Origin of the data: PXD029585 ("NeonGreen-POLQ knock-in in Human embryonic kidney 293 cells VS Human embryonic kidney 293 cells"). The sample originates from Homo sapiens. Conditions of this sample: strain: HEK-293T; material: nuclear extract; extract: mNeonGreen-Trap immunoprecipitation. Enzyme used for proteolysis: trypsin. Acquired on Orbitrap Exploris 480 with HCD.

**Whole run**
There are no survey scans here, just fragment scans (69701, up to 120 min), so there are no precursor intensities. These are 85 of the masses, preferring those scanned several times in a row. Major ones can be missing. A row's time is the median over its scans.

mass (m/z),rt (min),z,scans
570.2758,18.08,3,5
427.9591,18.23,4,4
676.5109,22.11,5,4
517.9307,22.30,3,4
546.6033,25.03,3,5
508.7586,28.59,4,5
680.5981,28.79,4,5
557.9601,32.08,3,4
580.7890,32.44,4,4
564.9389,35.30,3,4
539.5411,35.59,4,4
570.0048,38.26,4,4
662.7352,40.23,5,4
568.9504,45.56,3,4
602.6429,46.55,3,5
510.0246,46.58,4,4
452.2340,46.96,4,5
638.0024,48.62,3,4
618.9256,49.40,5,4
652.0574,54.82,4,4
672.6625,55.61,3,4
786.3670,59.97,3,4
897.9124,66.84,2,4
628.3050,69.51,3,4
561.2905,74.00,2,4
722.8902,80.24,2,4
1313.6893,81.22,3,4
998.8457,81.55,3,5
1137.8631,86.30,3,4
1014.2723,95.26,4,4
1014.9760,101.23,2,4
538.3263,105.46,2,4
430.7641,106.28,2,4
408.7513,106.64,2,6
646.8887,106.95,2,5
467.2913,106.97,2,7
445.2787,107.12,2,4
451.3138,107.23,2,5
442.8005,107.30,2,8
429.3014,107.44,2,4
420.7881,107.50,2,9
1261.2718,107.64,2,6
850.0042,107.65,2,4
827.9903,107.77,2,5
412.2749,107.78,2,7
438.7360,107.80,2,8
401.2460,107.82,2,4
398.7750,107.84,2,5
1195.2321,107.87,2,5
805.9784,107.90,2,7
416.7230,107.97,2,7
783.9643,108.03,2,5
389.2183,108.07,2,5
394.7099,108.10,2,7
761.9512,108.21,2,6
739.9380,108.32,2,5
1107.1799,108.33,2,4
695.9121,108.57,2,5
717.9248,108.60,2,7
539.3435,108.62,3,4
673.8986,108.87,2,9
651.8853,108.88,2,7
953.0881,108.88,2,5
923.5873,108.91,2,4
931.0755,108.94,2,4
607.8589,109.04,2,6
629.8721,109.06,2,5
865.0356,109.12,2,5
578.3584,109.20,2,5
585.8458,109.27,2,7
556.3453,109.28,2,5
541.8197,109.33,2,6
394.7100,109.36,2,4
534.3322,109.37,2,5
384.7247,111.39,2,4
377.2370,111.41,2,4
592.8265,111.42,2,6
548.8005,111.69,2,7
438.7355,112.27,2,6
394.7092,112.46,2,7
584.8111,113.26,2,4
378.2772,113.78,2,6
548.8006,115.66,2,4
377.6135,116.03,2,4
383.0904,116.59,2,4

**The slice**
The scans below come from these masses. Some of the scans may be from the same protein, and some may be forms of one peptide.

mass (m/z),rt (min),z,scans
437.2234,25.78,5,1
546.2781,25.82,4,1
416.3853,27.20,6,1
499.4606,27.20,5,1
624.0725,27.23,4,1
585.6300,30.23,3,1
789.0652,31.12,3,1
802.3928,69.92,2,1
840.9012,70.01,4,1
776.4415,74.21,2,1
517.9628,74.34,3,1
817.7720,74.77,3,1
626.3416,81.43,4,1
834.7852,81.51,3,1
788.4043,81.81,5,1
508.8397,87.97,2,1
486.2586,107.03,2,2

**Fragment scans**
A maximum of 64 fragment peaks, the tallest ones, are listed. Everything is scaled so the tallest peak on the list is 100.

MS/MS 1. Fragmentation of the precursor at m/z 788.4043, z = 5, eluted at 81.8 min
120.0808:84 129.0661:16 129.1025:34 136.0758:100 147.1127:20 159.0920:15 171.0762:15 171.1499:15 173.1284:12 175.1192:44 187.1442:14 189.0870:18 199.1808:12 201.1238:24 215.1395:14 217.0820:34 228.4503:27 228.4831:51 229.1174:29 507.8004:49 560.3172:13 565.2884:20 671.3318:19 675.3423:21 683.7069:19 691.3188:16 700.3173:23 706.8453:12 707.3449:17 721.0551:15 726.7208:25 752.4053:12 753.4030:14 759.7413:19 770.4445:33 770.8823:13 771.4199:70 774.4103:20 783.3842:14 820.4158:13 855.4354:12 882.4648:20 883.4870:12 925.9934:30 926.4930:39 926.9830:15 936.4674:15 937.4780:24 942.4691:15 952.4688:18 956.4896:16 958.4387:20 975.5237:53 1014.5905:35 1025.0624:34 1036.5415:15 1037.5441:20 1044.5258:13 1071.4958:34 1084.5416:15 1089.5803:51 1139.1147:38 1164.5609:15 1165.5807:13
Fragment matches: 147.1127 y1; 1014.5905 y9; 507.8004 y9^2; 882.4648 y15^2; 925.9934 y16^2; 975.5237 y17^2; 1025.0624 y18^2; 683.7069 y18^3; 1089.5803 y19^2; 726.7208 y19^3; 1139.1147 y20^2; 759.7413 y20^3; 956.4896 y26^3; 217.0820 b2; 958.4387 b9; 1071.4958 b10; 700.3173 b14^2; 1044.5258 b20^2; 129.1025 y1-18; 159.0920 y3-18^2; 691.3188 b14-18^2; 189.0870 a2; 187.1442 internal IT-28; 201.1238 internal DI-28; 215.1395 internal IT; 229.1174 internal DI; 120.0808 Imm-F; 136.0758 Imm-Y; 926.4930 y16^2 M+1
Sequence: TDGSFVVHDIPSGSYVVEVVSPAYRFDPVRVDITSK
Est. probability: 90%
Source protein: Endoplasmic reticulum membrane protein complex subunit 7 (EMC7, Q9NPA0)

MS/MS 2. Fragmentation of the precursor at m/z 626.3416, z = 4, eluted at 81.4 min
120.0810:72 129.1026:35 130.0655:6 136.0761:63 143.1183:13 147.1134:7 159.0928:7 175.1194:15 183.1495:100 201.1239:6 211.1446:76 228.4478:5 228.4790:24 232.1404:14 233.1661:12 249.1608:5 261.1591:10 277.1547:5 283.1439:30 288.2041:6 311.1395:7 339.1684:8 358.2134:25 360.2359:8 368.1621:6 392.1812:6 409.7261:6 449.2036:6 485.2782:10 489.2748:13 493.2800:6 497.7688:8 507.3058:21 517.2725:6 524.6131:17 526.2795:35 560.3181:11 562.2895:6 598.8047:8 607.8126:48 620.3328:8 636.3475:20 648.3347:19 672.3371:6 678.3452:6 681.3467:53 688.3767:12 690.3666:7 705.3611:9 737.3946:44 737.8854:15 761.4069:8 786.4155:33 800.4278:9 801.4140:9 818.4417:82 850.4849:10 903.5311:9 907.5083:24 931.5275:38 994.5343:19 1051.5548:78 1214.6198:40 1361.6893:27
Fragment matches: 175.1194 y1; 232.1404 y2; 360.2359 y3; 507.3058 y4; 636.3475 y5; 737.3946 y6; 850.4849 y7; 907.5083 y8; 994.5343 y9; 497.7688 y9^2; 1051.5548 y10; 526.2795 y10^2; 1214.6198 y11; 607.8126 y11^2; 1361.6893 y12; 681.3467 y12^2; 737.8854 y13^2; 786.4155 y14^2; 524.6131 y14^3; 648.3347 b5; 818.4417 b7; 409.7261 b7^2; 931.5275 b8; 517.2725 y10-18^2; 598.8047 y11-18^2; 672.3371 y12-18^2; 120.0810 b2-18^2; 800.4278 b7-18; 801.4140 b7-17; 903.5311 a8; 183.1495 internal IP-28; 211.1446 internal IP; 233.1661 internal LF-28; 249.1608 internal YL-28; 261.1591 internal LF; 277.1547 internal YL; 283.1439 internal FY-28; 311.1395 internal FY; 358.2134 internal PLF; 368.1621 internal FYG; 392.1812 internal LDY; 449.2036 internal DYLG; 136.0761 Imm-Y
Sequence: KQLDYLGIPLFYGSGLTEFKGR
Est. probability: 99%
Source protein: Serine/threonine-protein kinase VRK2 (VRK2, Q86Y07)

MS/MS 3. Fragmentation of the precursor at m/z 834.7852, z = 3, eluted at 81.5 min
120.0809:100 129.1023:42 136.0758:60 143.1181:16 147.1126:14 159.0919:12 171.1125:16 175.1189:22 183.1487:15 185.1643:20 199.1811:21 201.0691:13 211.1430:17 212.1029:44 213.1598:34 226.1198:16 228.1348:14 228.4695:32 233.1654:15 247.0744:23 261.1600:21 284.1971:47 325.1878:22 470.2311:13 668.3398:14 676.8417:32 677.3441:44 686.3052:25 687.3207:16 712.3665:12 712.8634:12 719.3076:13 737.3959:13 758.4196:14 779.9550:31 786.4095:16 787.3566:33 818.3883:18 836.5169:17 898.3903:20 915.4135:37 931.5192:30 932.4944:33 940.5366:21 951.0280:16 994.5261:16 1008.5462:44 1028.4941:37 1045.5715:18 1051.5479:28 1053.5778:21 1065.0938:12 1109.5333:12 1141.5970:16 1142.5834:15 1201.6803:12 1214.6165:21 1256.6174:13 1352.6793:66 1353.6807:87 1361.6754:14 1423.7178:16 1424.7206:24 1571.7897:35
The same neutral mass as scan 2, in a different charge state and at about the same time. Recurring here: that scan's b8, y1, y6, y9, y10, y11, y12 and y14^2.
Fragment matches: 175.1189 y1; 737.3959 y6; 994.5261 y9; 1051.5479 y10; 1214.6165 y11; 1361.6754 y12; 786.4095 y14^2; 931.5192 b8; 120.0809 Imm-F; 136.0758 Imm-Y
Sequence: KQLDYLGIPLFYGSGLTEFKGR
Est. probability: 90%
Source protein: Serine/threonine-protein kinase VRK2 (VRK2, Q86Y07)
Further peaks fit a co-eluting peptide: MDSSNLAVIFAPNLLQTSEGHEK [z=3] - 147.1126 y1; 247.0744 b2; 470.2311 y4; 686.3052 y6; 787.3566 y7; 915.4135 y8; 1028.4941 y9; 1352.6793 y12; 1423.7178 y13

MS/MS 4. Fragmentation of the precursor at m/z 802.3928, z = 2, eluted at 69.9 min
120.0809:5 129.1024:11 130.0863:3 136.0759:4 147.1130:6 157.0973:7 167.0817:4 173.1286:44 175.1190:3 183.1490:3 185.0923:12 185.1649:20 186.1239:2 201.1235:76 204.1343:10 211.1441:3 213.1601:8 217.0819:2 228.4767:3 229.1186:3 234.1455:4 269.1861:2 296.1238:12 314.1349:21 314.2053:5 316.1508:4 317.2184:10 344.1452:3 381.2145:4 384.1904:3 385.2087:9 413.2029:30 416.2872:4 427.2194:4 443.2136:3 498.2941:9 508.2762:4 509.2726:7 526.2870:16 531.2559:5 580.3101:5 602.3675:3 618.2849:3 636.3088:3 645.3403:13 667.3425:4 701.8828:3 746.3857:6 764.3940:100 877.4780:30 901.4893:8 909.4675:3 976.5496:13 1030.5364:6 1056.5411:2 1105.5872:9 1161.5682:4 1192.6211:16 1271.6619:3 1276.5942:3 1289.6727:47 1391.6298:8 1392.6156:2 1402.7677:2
Fragment matches: 147.1130 y1; 204.1343 y2; 317.2184 y3; 416.2872 y4; 602.3675 y5; 901.4893 y8; 1030.5364 y9; 1161.5682 y10; 1276.5942 y11; 1391.6298 y12; 213.1601 b2; 443.2136 b4; 129.1024 y1-18; 130.0863 y1-17; 186.1239 y2-18; 185.1649 a2
Sequence: VLDDMEGNQWVLGK
Est. probability: 90%
Source protein: Serine/threonine-protein kinase VRK2 (VRK2, Q86Y07)
Further peaks fit a co-eluting peptide: TVIPSEVLPSAGAFSK [z=2] - 201.1235 b2; 234.1455 y2; 314.2053 b3; 381.2145 y3; 498.2941 b5; 509.2726 y5; 580.3101 y6; 667.3425 y7; 764.3940 y8; 877.4780 y9; 976.5496 y10; 1105.5872 y11; 1192.6211 y12; 1289.6727 y13; 1402.7677 y14

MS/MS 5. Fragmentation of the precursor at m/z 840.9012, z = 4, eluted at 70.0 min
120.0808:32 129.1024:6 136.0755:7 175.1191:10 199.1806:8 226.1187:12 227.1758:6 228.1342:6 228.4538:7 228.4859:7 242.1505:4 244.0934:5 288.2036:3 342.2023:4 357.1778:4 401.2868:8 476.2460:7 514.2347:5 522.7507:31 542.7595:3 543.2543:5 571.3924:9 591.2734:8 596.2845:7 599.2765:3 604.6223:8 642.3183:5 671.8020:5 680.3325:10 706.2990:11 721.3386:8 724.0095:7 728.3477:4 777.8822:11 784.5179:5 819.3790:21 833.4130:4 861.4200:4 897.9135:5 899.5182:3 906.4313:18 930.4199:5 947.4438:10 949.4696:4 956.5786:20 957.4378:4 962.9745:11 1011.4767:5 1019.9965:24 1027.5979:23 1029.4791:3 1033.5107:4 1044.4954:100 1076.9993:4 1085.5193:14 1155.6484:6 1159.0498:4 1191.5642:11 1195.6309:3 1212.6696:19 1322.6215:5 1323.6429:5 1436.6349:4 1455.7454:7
Fragment matches: 175.1191 y1; 476.2460 y4; 591.2734 y5; 706.2990 y6; 947.4438 y8; 1044.4954 y9; 522.7507 y9^2; 1191.5642 y10; 596.2845 y10^2; 1436.6349 y12; 543.2543 b4; 542.7595 b8^2; 671.8020 b10^2; 721.3386 b11^2; 777.8822 b12^2; 906.4313 b14^2; 604.6223 b14^3; 962.9745 b15^2; 642.3183 b15^3; 1019.9965 b16^2; 680.3325 b16^3; 1085.5193 b17^2; 724.0095 b17^3; 1159.0498 b18^2; 930.4199 y8-17; 514.2347 y9-17^2; 897.9135 b14-17^2; 1011.4767 b16-17^2; 1076.9993 b17-17^2; 226.1187 internal PQ; 228.1342 internal LN; 242.1505 internal LQ; 342.2023 internal EVL; 357.1778 internal ELN; 120.0808 Imm-F
Sequence: RQEEFEHKEEVLQELNMFPQLDDEATR
Est. probability: 99%
Source protein: Guanine nucleotide-binding protein-like 3-like protein (GNL3L, Q9NVN8)

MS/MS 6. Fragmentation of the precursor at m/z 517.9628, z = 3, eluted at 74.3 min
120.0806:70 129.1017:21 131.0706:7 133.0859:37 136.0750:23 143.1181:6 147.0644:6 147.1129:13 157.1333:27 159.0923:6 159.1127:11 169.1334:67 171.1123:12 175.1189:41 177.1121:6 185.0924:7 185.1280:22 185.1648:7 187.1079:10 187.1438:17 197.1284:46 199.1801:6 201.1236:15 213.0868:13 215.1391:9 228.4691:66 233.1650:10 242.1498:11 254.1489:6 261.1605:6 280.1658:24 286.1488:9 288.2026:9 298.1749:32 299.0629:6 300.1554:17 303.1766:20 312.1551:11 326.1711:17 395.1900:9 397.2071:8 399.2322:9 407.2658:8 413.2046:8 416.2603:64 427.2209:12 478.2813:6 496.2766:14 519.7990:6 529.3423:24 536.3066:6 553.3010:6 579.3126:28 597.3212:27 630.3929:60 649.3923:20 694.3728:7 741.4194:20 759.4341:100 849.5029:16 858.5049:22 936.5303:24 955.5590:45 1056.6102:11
Fragment matches: 175.1189 y1; 303.1766 y2; 416.2603 y3; 529.3423 y4; 630.3929 y5; 759.4341 y6; 858.5049 y7; 955.5590 y8; 478.2813 y8^2; 1056.6102 y9; 185.1280 b2; 300.1554 b3; 397.2071 b4; 496.2766 b5; 597.3212 b6; 694.3728 b7; 286.1488 y2-17; 399.2322 y3-17; 741.4194 y6-18; 519.7990 y9-18^2; 579.3126 b6-18; 157.1333 a2; 169.1334 internal PV-28; 185.0924 internal DP-28; 187.1438 internal TI-28; 197.1284 internal PV; 201.1236 internal VT; 213.0868 internal DP; 215.1391 internal TI; 242.1498 internal LQ; 280.1658 internal PVT-18; 298.1749 internal PVT; 312.1551 internal DPV; 326.1711 internal PVE; 413.2046 internal DPVT; 427.2209 internal TPVE
Sequence: LADPVTPVETILQR
Est. probability: 99%
Source protein: Guanine nucleotide-binding protein-like 3-like protein (GNL3L, Q9NVN8)

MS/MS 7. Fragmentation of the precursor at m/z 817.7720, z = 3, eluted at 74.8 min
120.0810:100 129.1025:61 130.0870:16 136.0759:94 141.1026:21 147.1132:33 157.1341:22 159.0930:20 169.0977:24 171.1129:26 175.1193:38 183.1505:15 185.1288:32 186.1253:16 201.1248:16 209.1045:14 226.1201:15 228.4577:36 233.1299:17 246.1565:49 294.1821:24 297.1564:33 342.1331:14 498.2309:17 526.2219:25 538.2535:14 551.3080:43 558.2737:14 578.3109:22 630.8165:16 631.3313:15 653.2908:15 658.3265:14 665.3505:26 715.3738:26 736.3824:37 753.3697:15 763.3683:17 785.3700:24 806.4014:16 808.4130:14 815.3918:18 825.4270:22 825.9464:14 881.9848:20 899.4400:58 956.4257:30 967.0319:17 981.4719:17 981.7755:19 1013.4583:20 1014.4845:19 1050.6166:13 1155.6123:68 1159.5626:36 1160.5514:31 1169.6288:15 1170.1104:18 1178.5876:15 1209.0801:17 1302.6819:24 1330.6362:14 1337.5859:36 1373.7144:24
Fragment matches: 175.1193 y1; 246.1565 y2; 715.3738 y6; 1155.6123 y10; 578.3109 y10^2; 1302.6819 y11; 1373.7144 y12; 881.9848 y15^2; 967.0319 y17^2; 171.1129 b2; 297.1564 b4-18; 558.2737 b7-18; 120.0810 Imm-F; 136.0759 Imm-Y
Sequence: IGSGGFGLIYLAFPTNKPEKDAR
Est. probability: 99%
Source protein: Serine/threonine-protein kinase VRK2 (VRK2, Q86Y07)

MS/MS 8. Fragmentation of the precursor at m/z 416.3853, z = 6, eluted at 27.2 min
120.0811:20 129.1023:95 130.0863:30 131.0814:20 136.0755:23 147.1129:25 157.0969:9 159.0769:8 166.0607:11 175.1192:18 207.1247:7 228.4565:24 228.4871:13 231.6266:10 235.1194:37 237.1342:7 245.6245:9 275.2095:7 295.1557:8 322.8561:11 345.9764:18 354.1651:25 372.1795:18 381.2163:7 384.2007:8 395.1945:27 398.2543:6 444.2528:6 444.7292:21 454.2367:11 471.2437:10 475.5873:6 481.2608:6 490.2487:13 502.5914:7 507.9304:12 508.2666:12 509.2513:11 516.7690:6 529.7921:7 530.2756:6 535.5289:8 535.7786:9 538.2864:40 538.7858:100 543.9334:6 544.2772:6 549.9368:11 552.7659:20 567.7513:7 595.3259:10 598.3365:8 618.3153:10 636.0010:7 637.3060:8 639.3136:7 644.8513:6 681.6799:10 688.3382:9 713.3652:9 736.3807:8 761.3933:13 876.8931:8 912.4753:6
Fragment matches: 147.1129 y1; 275.2095 y2; 529.7921 y9^2; 598.3365 y10^2; 475.5873 y12^3; 761.3933 y13^2; 507.9304 y13^3; 295.1557 b6^2; 736.3807 b7; 129.1023 y1-18; 130.0863 y1-17; 120.0811 Imm-F; 508.2666 y13^3 M+1
Sequence: VPSAPHFVHPNDHANREAELKK
Est. probability: 90%
Source protein: Guanine nucleotide-binding protein-like 3-like protein (GNL3L, Q9NVN8)

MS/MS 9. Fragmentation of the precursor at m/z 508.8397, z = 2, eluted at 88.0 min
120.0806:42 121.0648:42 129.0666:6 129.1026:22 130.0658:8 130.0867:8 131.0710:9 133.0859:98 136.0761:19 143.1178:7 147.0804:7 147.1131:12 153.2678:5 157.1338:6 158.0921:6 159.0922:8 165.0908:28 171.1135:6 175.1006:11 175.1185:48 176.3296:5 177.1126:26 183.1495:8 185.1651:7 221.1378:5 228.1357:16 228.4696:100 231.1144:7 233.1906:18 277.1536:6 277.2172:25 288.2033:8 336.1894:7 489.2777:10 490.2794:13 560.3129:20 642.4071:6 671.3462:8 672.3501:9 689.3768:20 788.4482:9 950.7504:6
Fragment matches: -
Sequence: unknown

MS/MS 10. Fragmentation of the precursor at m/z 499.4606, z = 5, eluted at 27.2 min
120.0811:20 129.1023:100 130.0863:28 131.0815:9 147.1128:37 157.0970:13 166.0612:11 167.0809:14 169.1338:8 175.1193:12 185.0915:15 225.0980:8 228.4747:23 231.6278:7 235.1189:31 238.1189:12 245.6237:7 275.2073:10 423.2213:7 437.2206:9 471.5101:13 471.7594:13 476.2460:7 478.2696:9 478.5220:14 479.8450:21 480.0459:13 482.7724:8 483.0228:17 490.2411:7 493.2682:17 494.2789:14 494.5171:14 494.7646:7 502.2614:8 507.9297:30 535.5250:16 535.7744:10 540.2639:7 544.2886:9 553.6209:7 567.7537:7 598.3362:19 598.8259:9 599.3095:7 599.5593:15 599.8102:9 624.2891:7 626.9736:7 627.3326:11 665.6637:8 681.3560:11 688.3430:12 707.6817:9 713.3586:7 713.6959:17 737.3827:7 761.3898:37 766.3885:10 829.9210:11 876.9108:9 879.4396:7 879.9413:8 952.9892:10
Same neutral mass as scan 8, at another charge and at about the same time. Recurring here: scan 8's y1, y2, y10^2, y13^2 and y13^3.
Fragment matches: 147.1128 y1; 275.2073 y2; 494.2789 y8^2; 598.3362 y10^2; 761.3898 y13^2; 507.9297 y13^3; 829.9210 y14^2; 553.6209 y14^3; 879.4396 y15^2; 952.9892 y16^2; 681.3560 y17^3; 713.6959 y18^3; 737.3827 y19^3; 766.3885 y20^3; 129.1023 y1-18; 130.0863 y1-17; 879.9413 b16-18^2; 169.1338 a2; 490.2411 internal PSAPH; 120.0811 Imm-F
Sequence: VPSAPHFVHPNDHANREAELKK
Est. probability: 99%
Source protein: Guanine nucleotide-binding protein-like 3-like protein (GNL3L, Q9NVN8)

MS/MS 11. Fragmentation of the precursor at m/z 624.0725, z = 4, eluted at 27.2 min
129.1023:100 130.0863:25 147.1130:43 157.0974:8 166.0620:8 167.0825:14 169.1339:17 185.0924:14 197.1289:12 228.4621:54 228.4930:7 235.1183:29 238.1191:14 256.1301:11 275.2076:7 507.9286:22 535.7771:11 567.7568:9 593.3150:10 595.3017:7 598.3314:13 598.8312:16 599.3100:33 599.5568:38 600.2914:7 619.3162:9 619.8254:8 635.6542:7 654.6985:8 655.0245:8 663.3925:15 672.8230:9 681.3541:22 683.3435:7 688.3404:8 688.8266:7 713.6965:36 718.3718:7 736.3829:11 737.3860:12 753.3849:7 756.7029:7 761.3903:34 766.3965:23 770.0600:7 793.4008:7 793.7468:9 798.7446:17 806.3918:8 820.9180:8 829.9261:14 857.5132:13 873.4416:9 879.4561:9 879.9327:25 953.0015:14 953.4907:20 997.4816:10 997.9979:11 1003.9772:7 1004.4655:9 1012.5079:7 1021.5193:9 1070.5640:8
The same neutral mass as scan 10, in a different charge state and at about the same time. Shared peaks include that scan's y13^3, y14^2, y15^2, y16^2, y17^3, y18^3, y19^3 and y20^3.
Fragment matches: 147.1130 y1; 275.2076 y2; 598.3314 y10^2; 761.3903 y13^2; 507.9286 y13^3; 829.9261 y14^2; 879.4561 y15^2; 953.0015 y16^2; 635.6542 y16^3; 1021.5193 y17^2; 681.3541 y17^3; 713.6965 y18^3; 737.3860 y19^3; 766.3965 y20^3; 798.7446 y21^3; 599.3100 y21^4; 197.1289 b2; 736.3829 b7; 129.1023 y1-18; 130.0863 y1-17; 820.9180 y14-18^2; 1012.5079 y17-18^2; 718.3718 b7-18; 879.9327 b16-18^2; 169.1339 a2; 619.8254 parent-17^4; 157.0974 internal PS-28; 167.0825 internal PS-18; 185.0924 internal PS; 235.1183 internal PH; 238.1191 internal PSA-18; 256.1301 internal PSA; 598.8312 y10^2 M+1; 599.5568 y21^4 M+1
Sequence: VPSAPHFVHPNDHANREAELKK
Est. probability: 99%
Source protein: Guanine nucleotide-binding protein-like 3-like protein (GNL3L, Q9NVN8)

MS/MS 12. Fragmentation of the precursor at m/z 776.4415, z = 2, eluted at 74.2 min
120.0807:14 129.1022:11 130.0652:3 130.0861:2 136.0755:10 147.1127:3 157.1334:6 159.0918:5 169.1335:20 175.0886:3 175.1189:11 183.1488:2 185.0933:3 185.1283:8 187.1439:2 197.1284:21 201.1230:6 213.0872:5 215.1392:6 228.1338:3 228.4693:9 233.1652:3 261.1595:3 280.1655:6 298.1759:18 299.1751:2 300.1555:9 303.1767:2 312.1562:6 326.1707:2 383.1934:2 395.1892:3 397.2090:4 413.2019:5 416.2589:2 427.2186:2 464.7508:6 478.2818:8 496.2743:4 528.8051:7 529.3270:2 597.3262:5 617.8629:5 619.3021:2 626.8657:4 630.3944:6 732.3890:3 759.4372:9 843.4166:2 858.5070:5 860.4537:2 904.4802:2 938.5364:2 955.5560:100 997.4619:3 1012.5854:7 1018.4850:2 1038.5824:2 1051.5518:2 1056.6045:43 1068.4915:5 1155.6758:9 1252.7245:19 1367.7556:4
Same neutral mass as scan 6, at another charge and at about the same time. The peaks in common include scan 6's y2, y3, y5, y6, y7, y8, y8^2 and y9.
Fragment matches: 175.1189 y1; 303.1767 y2; 416.2589 y3; 630.3944 y5; 759.4372 y6; 858.5070 y7; 955.5560 y8; 478.2818 y8^2; 1056.6045 y9; 528.8051 y9^2; 1155.6758 y10; 1252.7245 y11; 626.8657 y11^2; 1367.7556 y12; 185.1283 b2; 300.1555 b3; 397.2090 b4; 496.2743 b5; 597.3262 b6; 938.5364 y8-17; 1038.5824 y9-18; 617.8629 y11-18^2; 904.4802 b9-18; 157.1334 a2; 169.1335 internal PV-28; 185.0933 internal DP-28; 187.1439 internal TI-28; 197.1284 internal PV; 201.1230 internal VT; 213.0872 internal DP; 215.1392 internal TI; 280.1655 internal PVT-18; 298.1759 internal PVT; 312.1562 internal DPV; 326.1707 internal PVE; 383.1934 internal ADPV; 413.2019 internal DPVT; 427.2186 internal TPVE
Sequence: LADPVTPVETILQR
Est. probability: 99%
Source protein: Guanine nucleotide-binding protein-like 3-like protein (GNL3L, Q9NVN8)

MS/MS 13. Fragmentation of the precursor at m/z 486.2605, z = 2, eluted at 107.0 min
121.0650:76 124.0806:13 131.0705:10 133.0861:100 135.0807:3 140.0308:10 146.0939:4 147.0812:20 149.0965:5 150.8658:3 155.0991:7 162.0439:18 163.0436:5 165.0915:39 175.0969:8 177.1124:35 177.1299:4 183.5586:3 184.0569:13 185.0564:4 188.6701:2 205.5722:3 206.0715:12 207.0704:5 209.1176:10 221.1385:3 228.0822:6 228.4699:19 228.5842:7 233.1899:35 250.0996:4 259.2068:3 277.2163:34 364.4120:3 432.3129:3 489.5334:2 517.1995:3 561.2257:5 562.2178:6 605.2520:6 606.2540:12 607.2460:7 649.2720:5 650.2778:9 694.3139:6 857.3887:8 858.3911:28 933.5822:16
Fragment matches: -
Sequence: no reliable match

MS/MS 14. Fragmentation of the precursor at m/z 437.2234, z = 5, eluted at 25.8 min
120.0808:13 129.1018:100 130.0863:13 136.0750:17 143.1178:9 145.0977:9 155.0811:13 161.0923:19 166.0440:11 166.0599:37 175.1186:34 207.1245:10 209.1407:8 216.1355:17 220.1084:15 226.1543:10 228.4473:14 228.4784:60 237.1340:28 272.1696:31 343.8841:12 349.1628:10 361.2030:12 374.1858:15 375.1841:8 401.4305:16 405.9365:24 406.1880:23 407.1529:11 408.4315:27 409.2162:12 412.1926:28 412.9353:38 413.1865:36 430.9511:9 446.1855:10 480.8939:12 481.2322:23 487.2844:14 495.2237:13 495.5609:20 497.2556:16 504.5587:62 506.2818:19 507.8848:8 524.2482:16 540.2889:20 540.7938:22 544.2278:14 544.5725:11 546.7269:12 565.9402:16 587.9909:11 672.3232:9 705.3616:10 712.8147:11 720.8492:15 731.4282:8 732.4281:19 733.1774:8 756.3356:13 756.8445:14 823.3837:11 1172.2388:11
Fragment matches: 175.1186 y1; 497.2556 y4; 823.3837 y7; 412.1926 y7^2; 672.3232 y11^2; 720.8492 y12^2; 480.8939 y12^3; 565.9402 y15^3; 487.2844 b5; 155.0811 b2-18; 145.0977 a2; 120.0808 Imm-F
Sequence: ATSKVPSAPHFVHPNDHANR
Est. probability: 90%
Source protein: Guanine nucleotide-binding protein-like 3-like protein (GNL3L, Q9NVN8)

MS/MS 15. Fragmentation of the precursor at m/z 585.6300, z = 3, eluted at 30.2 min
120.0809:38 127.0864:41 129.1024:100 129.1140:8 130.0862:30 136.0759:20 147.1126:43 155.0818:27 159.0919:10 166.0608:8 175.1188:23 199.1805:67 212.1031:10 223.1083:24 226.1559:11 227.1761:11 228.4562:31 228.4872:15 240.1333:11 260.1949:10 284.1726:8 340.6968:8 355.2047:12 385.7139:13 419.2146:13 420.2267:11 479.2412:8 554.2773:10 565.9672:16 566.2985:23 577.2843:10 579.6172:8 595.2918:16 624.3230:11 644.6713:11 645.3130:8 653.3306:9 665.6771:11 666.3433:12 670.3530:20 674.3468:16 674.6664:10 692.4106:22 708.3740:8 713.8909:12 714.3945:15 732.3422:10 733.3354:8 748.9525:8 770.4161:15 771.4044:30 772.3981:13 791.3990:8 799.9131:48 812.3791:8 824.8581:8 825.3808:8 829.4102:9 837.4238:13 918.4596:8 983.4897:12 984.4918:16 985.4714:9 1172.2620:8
Fragment matches: 147.1126 y1; 284.1726 y2; 355.2047 y3; 670.3530 y6; 771.4044 y7; 918.4596 y8; 595.2918 b6; 708.3740 b7; 837.4238 b8; 419.2146 b8^2; 984.4918 b9; 129.1024 y1-18; 130.0862 y1-17; 566.2985 y5-17; 653.3306 y6-17; 577.2843 b6-18; 120.0809 Imm-F
Sequence: KGHNGTIEFTSLDAHK
Est. probability: 99%
Source protein: Serine/threonine-protein kinase VRK2 (VRK2, Q86Y07)
Further peaks fit a co-eluting peptide: GPGDSTRPSKPGPVSWK [z=3] - 155.0818 b2; 212.1031 b3; 420.2267 y3; 770.4161 y7; 983.4897 b10

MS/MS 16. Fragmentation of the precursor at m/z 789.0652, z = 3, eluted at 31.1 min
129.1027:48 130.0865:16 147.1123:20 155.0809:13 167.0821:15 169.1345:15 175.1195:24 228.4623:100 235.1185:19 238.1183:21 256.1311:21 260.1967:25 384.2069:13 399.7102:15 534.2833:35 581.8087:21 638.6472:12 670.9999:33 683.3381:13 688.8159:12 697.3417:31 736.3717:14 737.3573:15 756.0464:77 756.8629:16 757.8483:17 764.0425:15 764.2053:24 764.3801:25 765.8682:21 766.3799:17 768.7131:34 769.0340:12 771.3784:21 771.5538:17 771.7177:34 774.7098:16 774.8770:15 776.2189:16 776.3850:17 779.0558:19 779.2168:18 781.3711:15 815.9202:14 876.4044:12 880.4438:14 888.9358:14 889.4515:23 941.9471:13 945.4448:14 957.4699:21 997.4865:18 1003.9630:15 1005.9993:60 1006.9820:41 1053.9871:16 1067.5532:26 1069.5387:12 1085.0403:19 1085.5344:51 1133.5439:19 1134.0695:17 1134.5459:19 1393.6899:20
Against scan 11, the neutral mass is about 128.09 Da lighter. Recurring here: that scan's b7 and y1. Moved by the same mass, divided by the ion's charge: scan 11's y10^2 to 534.2833 (y9^2 here), y13^2 to 697.3417 (y12^2 here), y14^2 to 765.8682 (y13^2 here), y17^2 to 957.4699 (y16^2 here).
Fragment matches: 147.1123 y1; 260.1967 y2; 1067.5532 y9; 534.2833 y9^2; 1393.6899 y12; 697.3417 y12^2; 765.8682 y13^2; 957.4699 y16^2; 1005.9993 y17^2; 1085.0403 y19^2; 1133.5439 y20^2; 736.3717 b7; 1069.5387 b10; 888.9358 b16^2; 129.1027 y1-18; 130.0865 y1-17; 756.8629 y13-18^2; 880.4438 y15-17^2; 997.4865 y17-17^2; 169.1345 a2
Sequence: VPSAPHFVHPNDHANREAELK
Est. probability: 99%
Source protein: Guanine nucleotide-binding protein-like 3-like protein (GNL3L, Q9NVN8)

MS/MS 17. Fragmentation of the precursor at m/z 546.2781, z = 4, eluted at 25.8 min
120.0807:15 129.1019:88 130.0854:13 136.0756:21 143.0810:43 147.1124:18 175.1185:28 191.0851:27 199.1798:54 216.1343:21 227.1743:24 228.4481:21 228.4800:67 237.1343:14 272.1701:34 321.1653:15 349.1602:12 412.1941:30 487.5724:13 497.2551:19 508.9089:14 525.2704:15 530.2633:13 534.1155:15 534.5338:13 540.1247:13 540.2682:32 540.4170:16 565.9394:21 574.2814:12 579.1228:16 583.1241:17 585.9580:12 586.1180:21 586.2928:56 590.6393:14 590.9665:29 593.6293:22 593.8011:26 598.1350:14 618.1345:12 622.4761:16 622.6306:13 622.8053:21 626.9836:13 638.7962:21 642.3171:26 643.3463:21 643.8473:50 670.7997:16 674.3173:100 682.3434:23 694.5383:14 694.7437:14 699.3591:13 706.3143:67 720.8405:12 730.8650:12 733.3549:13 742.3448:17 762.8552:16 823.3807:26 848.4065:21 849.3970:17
The same neutral mass as scan 14, in a different charge state and at about the same time. Shared peaks include scan 14's y1, y4, y7, y7^2, y12^2 and y15^3.
Fragment matches: 175.1185 y1; 497.2551 y4; 823.3807 y7; 412.1941 y7^2; 530.2633 y9^2; 720.8405 y12^2; 848.4065 y15^2; 565.9394 y15^3; 120.0807 Imm-F
Sequence: ATSKVPSAPHFVHPNDHANR
Est. probability: 90%
Source protein: Guanine nucleotide-binding protein-like 3-like protein (GNL3L, Q9NVN8)

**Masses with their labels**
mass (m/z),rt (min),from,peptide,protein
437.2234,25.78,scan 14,ATSKVPSAPHFVHPNDHANR,GNL3L
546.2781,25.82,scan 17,ATSKVPSAPHFVHPNDHANR,GNL3L
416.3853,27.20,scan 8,VPSAPHFVHPNDHANREAELKK,GNL3L
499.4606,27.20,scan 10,VPSAPHFVHPNDHANREAELKK,GNL3L
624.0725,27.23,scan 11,VPSAPHFVHPNDHANREAELKK,GNL3L
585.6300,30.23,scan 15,KGHNGTIEFTSLDAHK,VRK2
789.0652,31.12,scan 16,VPSAPHFVHPNDHANREAELK,GNL3L
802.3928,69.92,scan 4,VLDDMEGNQWVLGK,VRK2
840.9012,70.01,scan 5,RQEEFEHKEEVLQELNMFPQLDDEATR,GNL3L
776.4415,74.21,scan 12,LADPVTPVETILQR,GNL3L
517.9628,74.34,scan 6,LADPVTPVETILQR,GNL3L
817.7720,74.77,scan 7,IGSGGFGLIYLAFPTNKPEKDAR,VRK2
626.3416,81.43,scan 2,KQLDYLGIPLFYGSGLTEFKGR,VRK2
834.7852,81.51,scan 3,KQLDYLGIPLFYGSGLTEFKGR,VRK2
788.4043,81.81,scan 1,TDGSFVVHDIPSGSYVVEVVSPAYRFDPVRVDITSK,EMC7
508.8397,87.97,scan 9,not assigned,-
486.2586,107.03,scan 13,not assigned,-

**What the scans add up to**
- Scans 2, 3, 4, 7 and 15: 4 peptides of Serine/threonine-protein kinase VRK2 (VRK2, Q86Y07). These scans cover residues 20-33, 35-57, 93-114 and 208-223 of its 508 residues.
- Scans 5, 6, 8, 10, 11, 12, 14, 16 and 17: 5 peptides of Guanine nucleotide-binding protein-like 3-like protein (GNL3L, Q9NVN8). These scans cover residues 36-61, 95-121 and 328-341 of its 582 residues.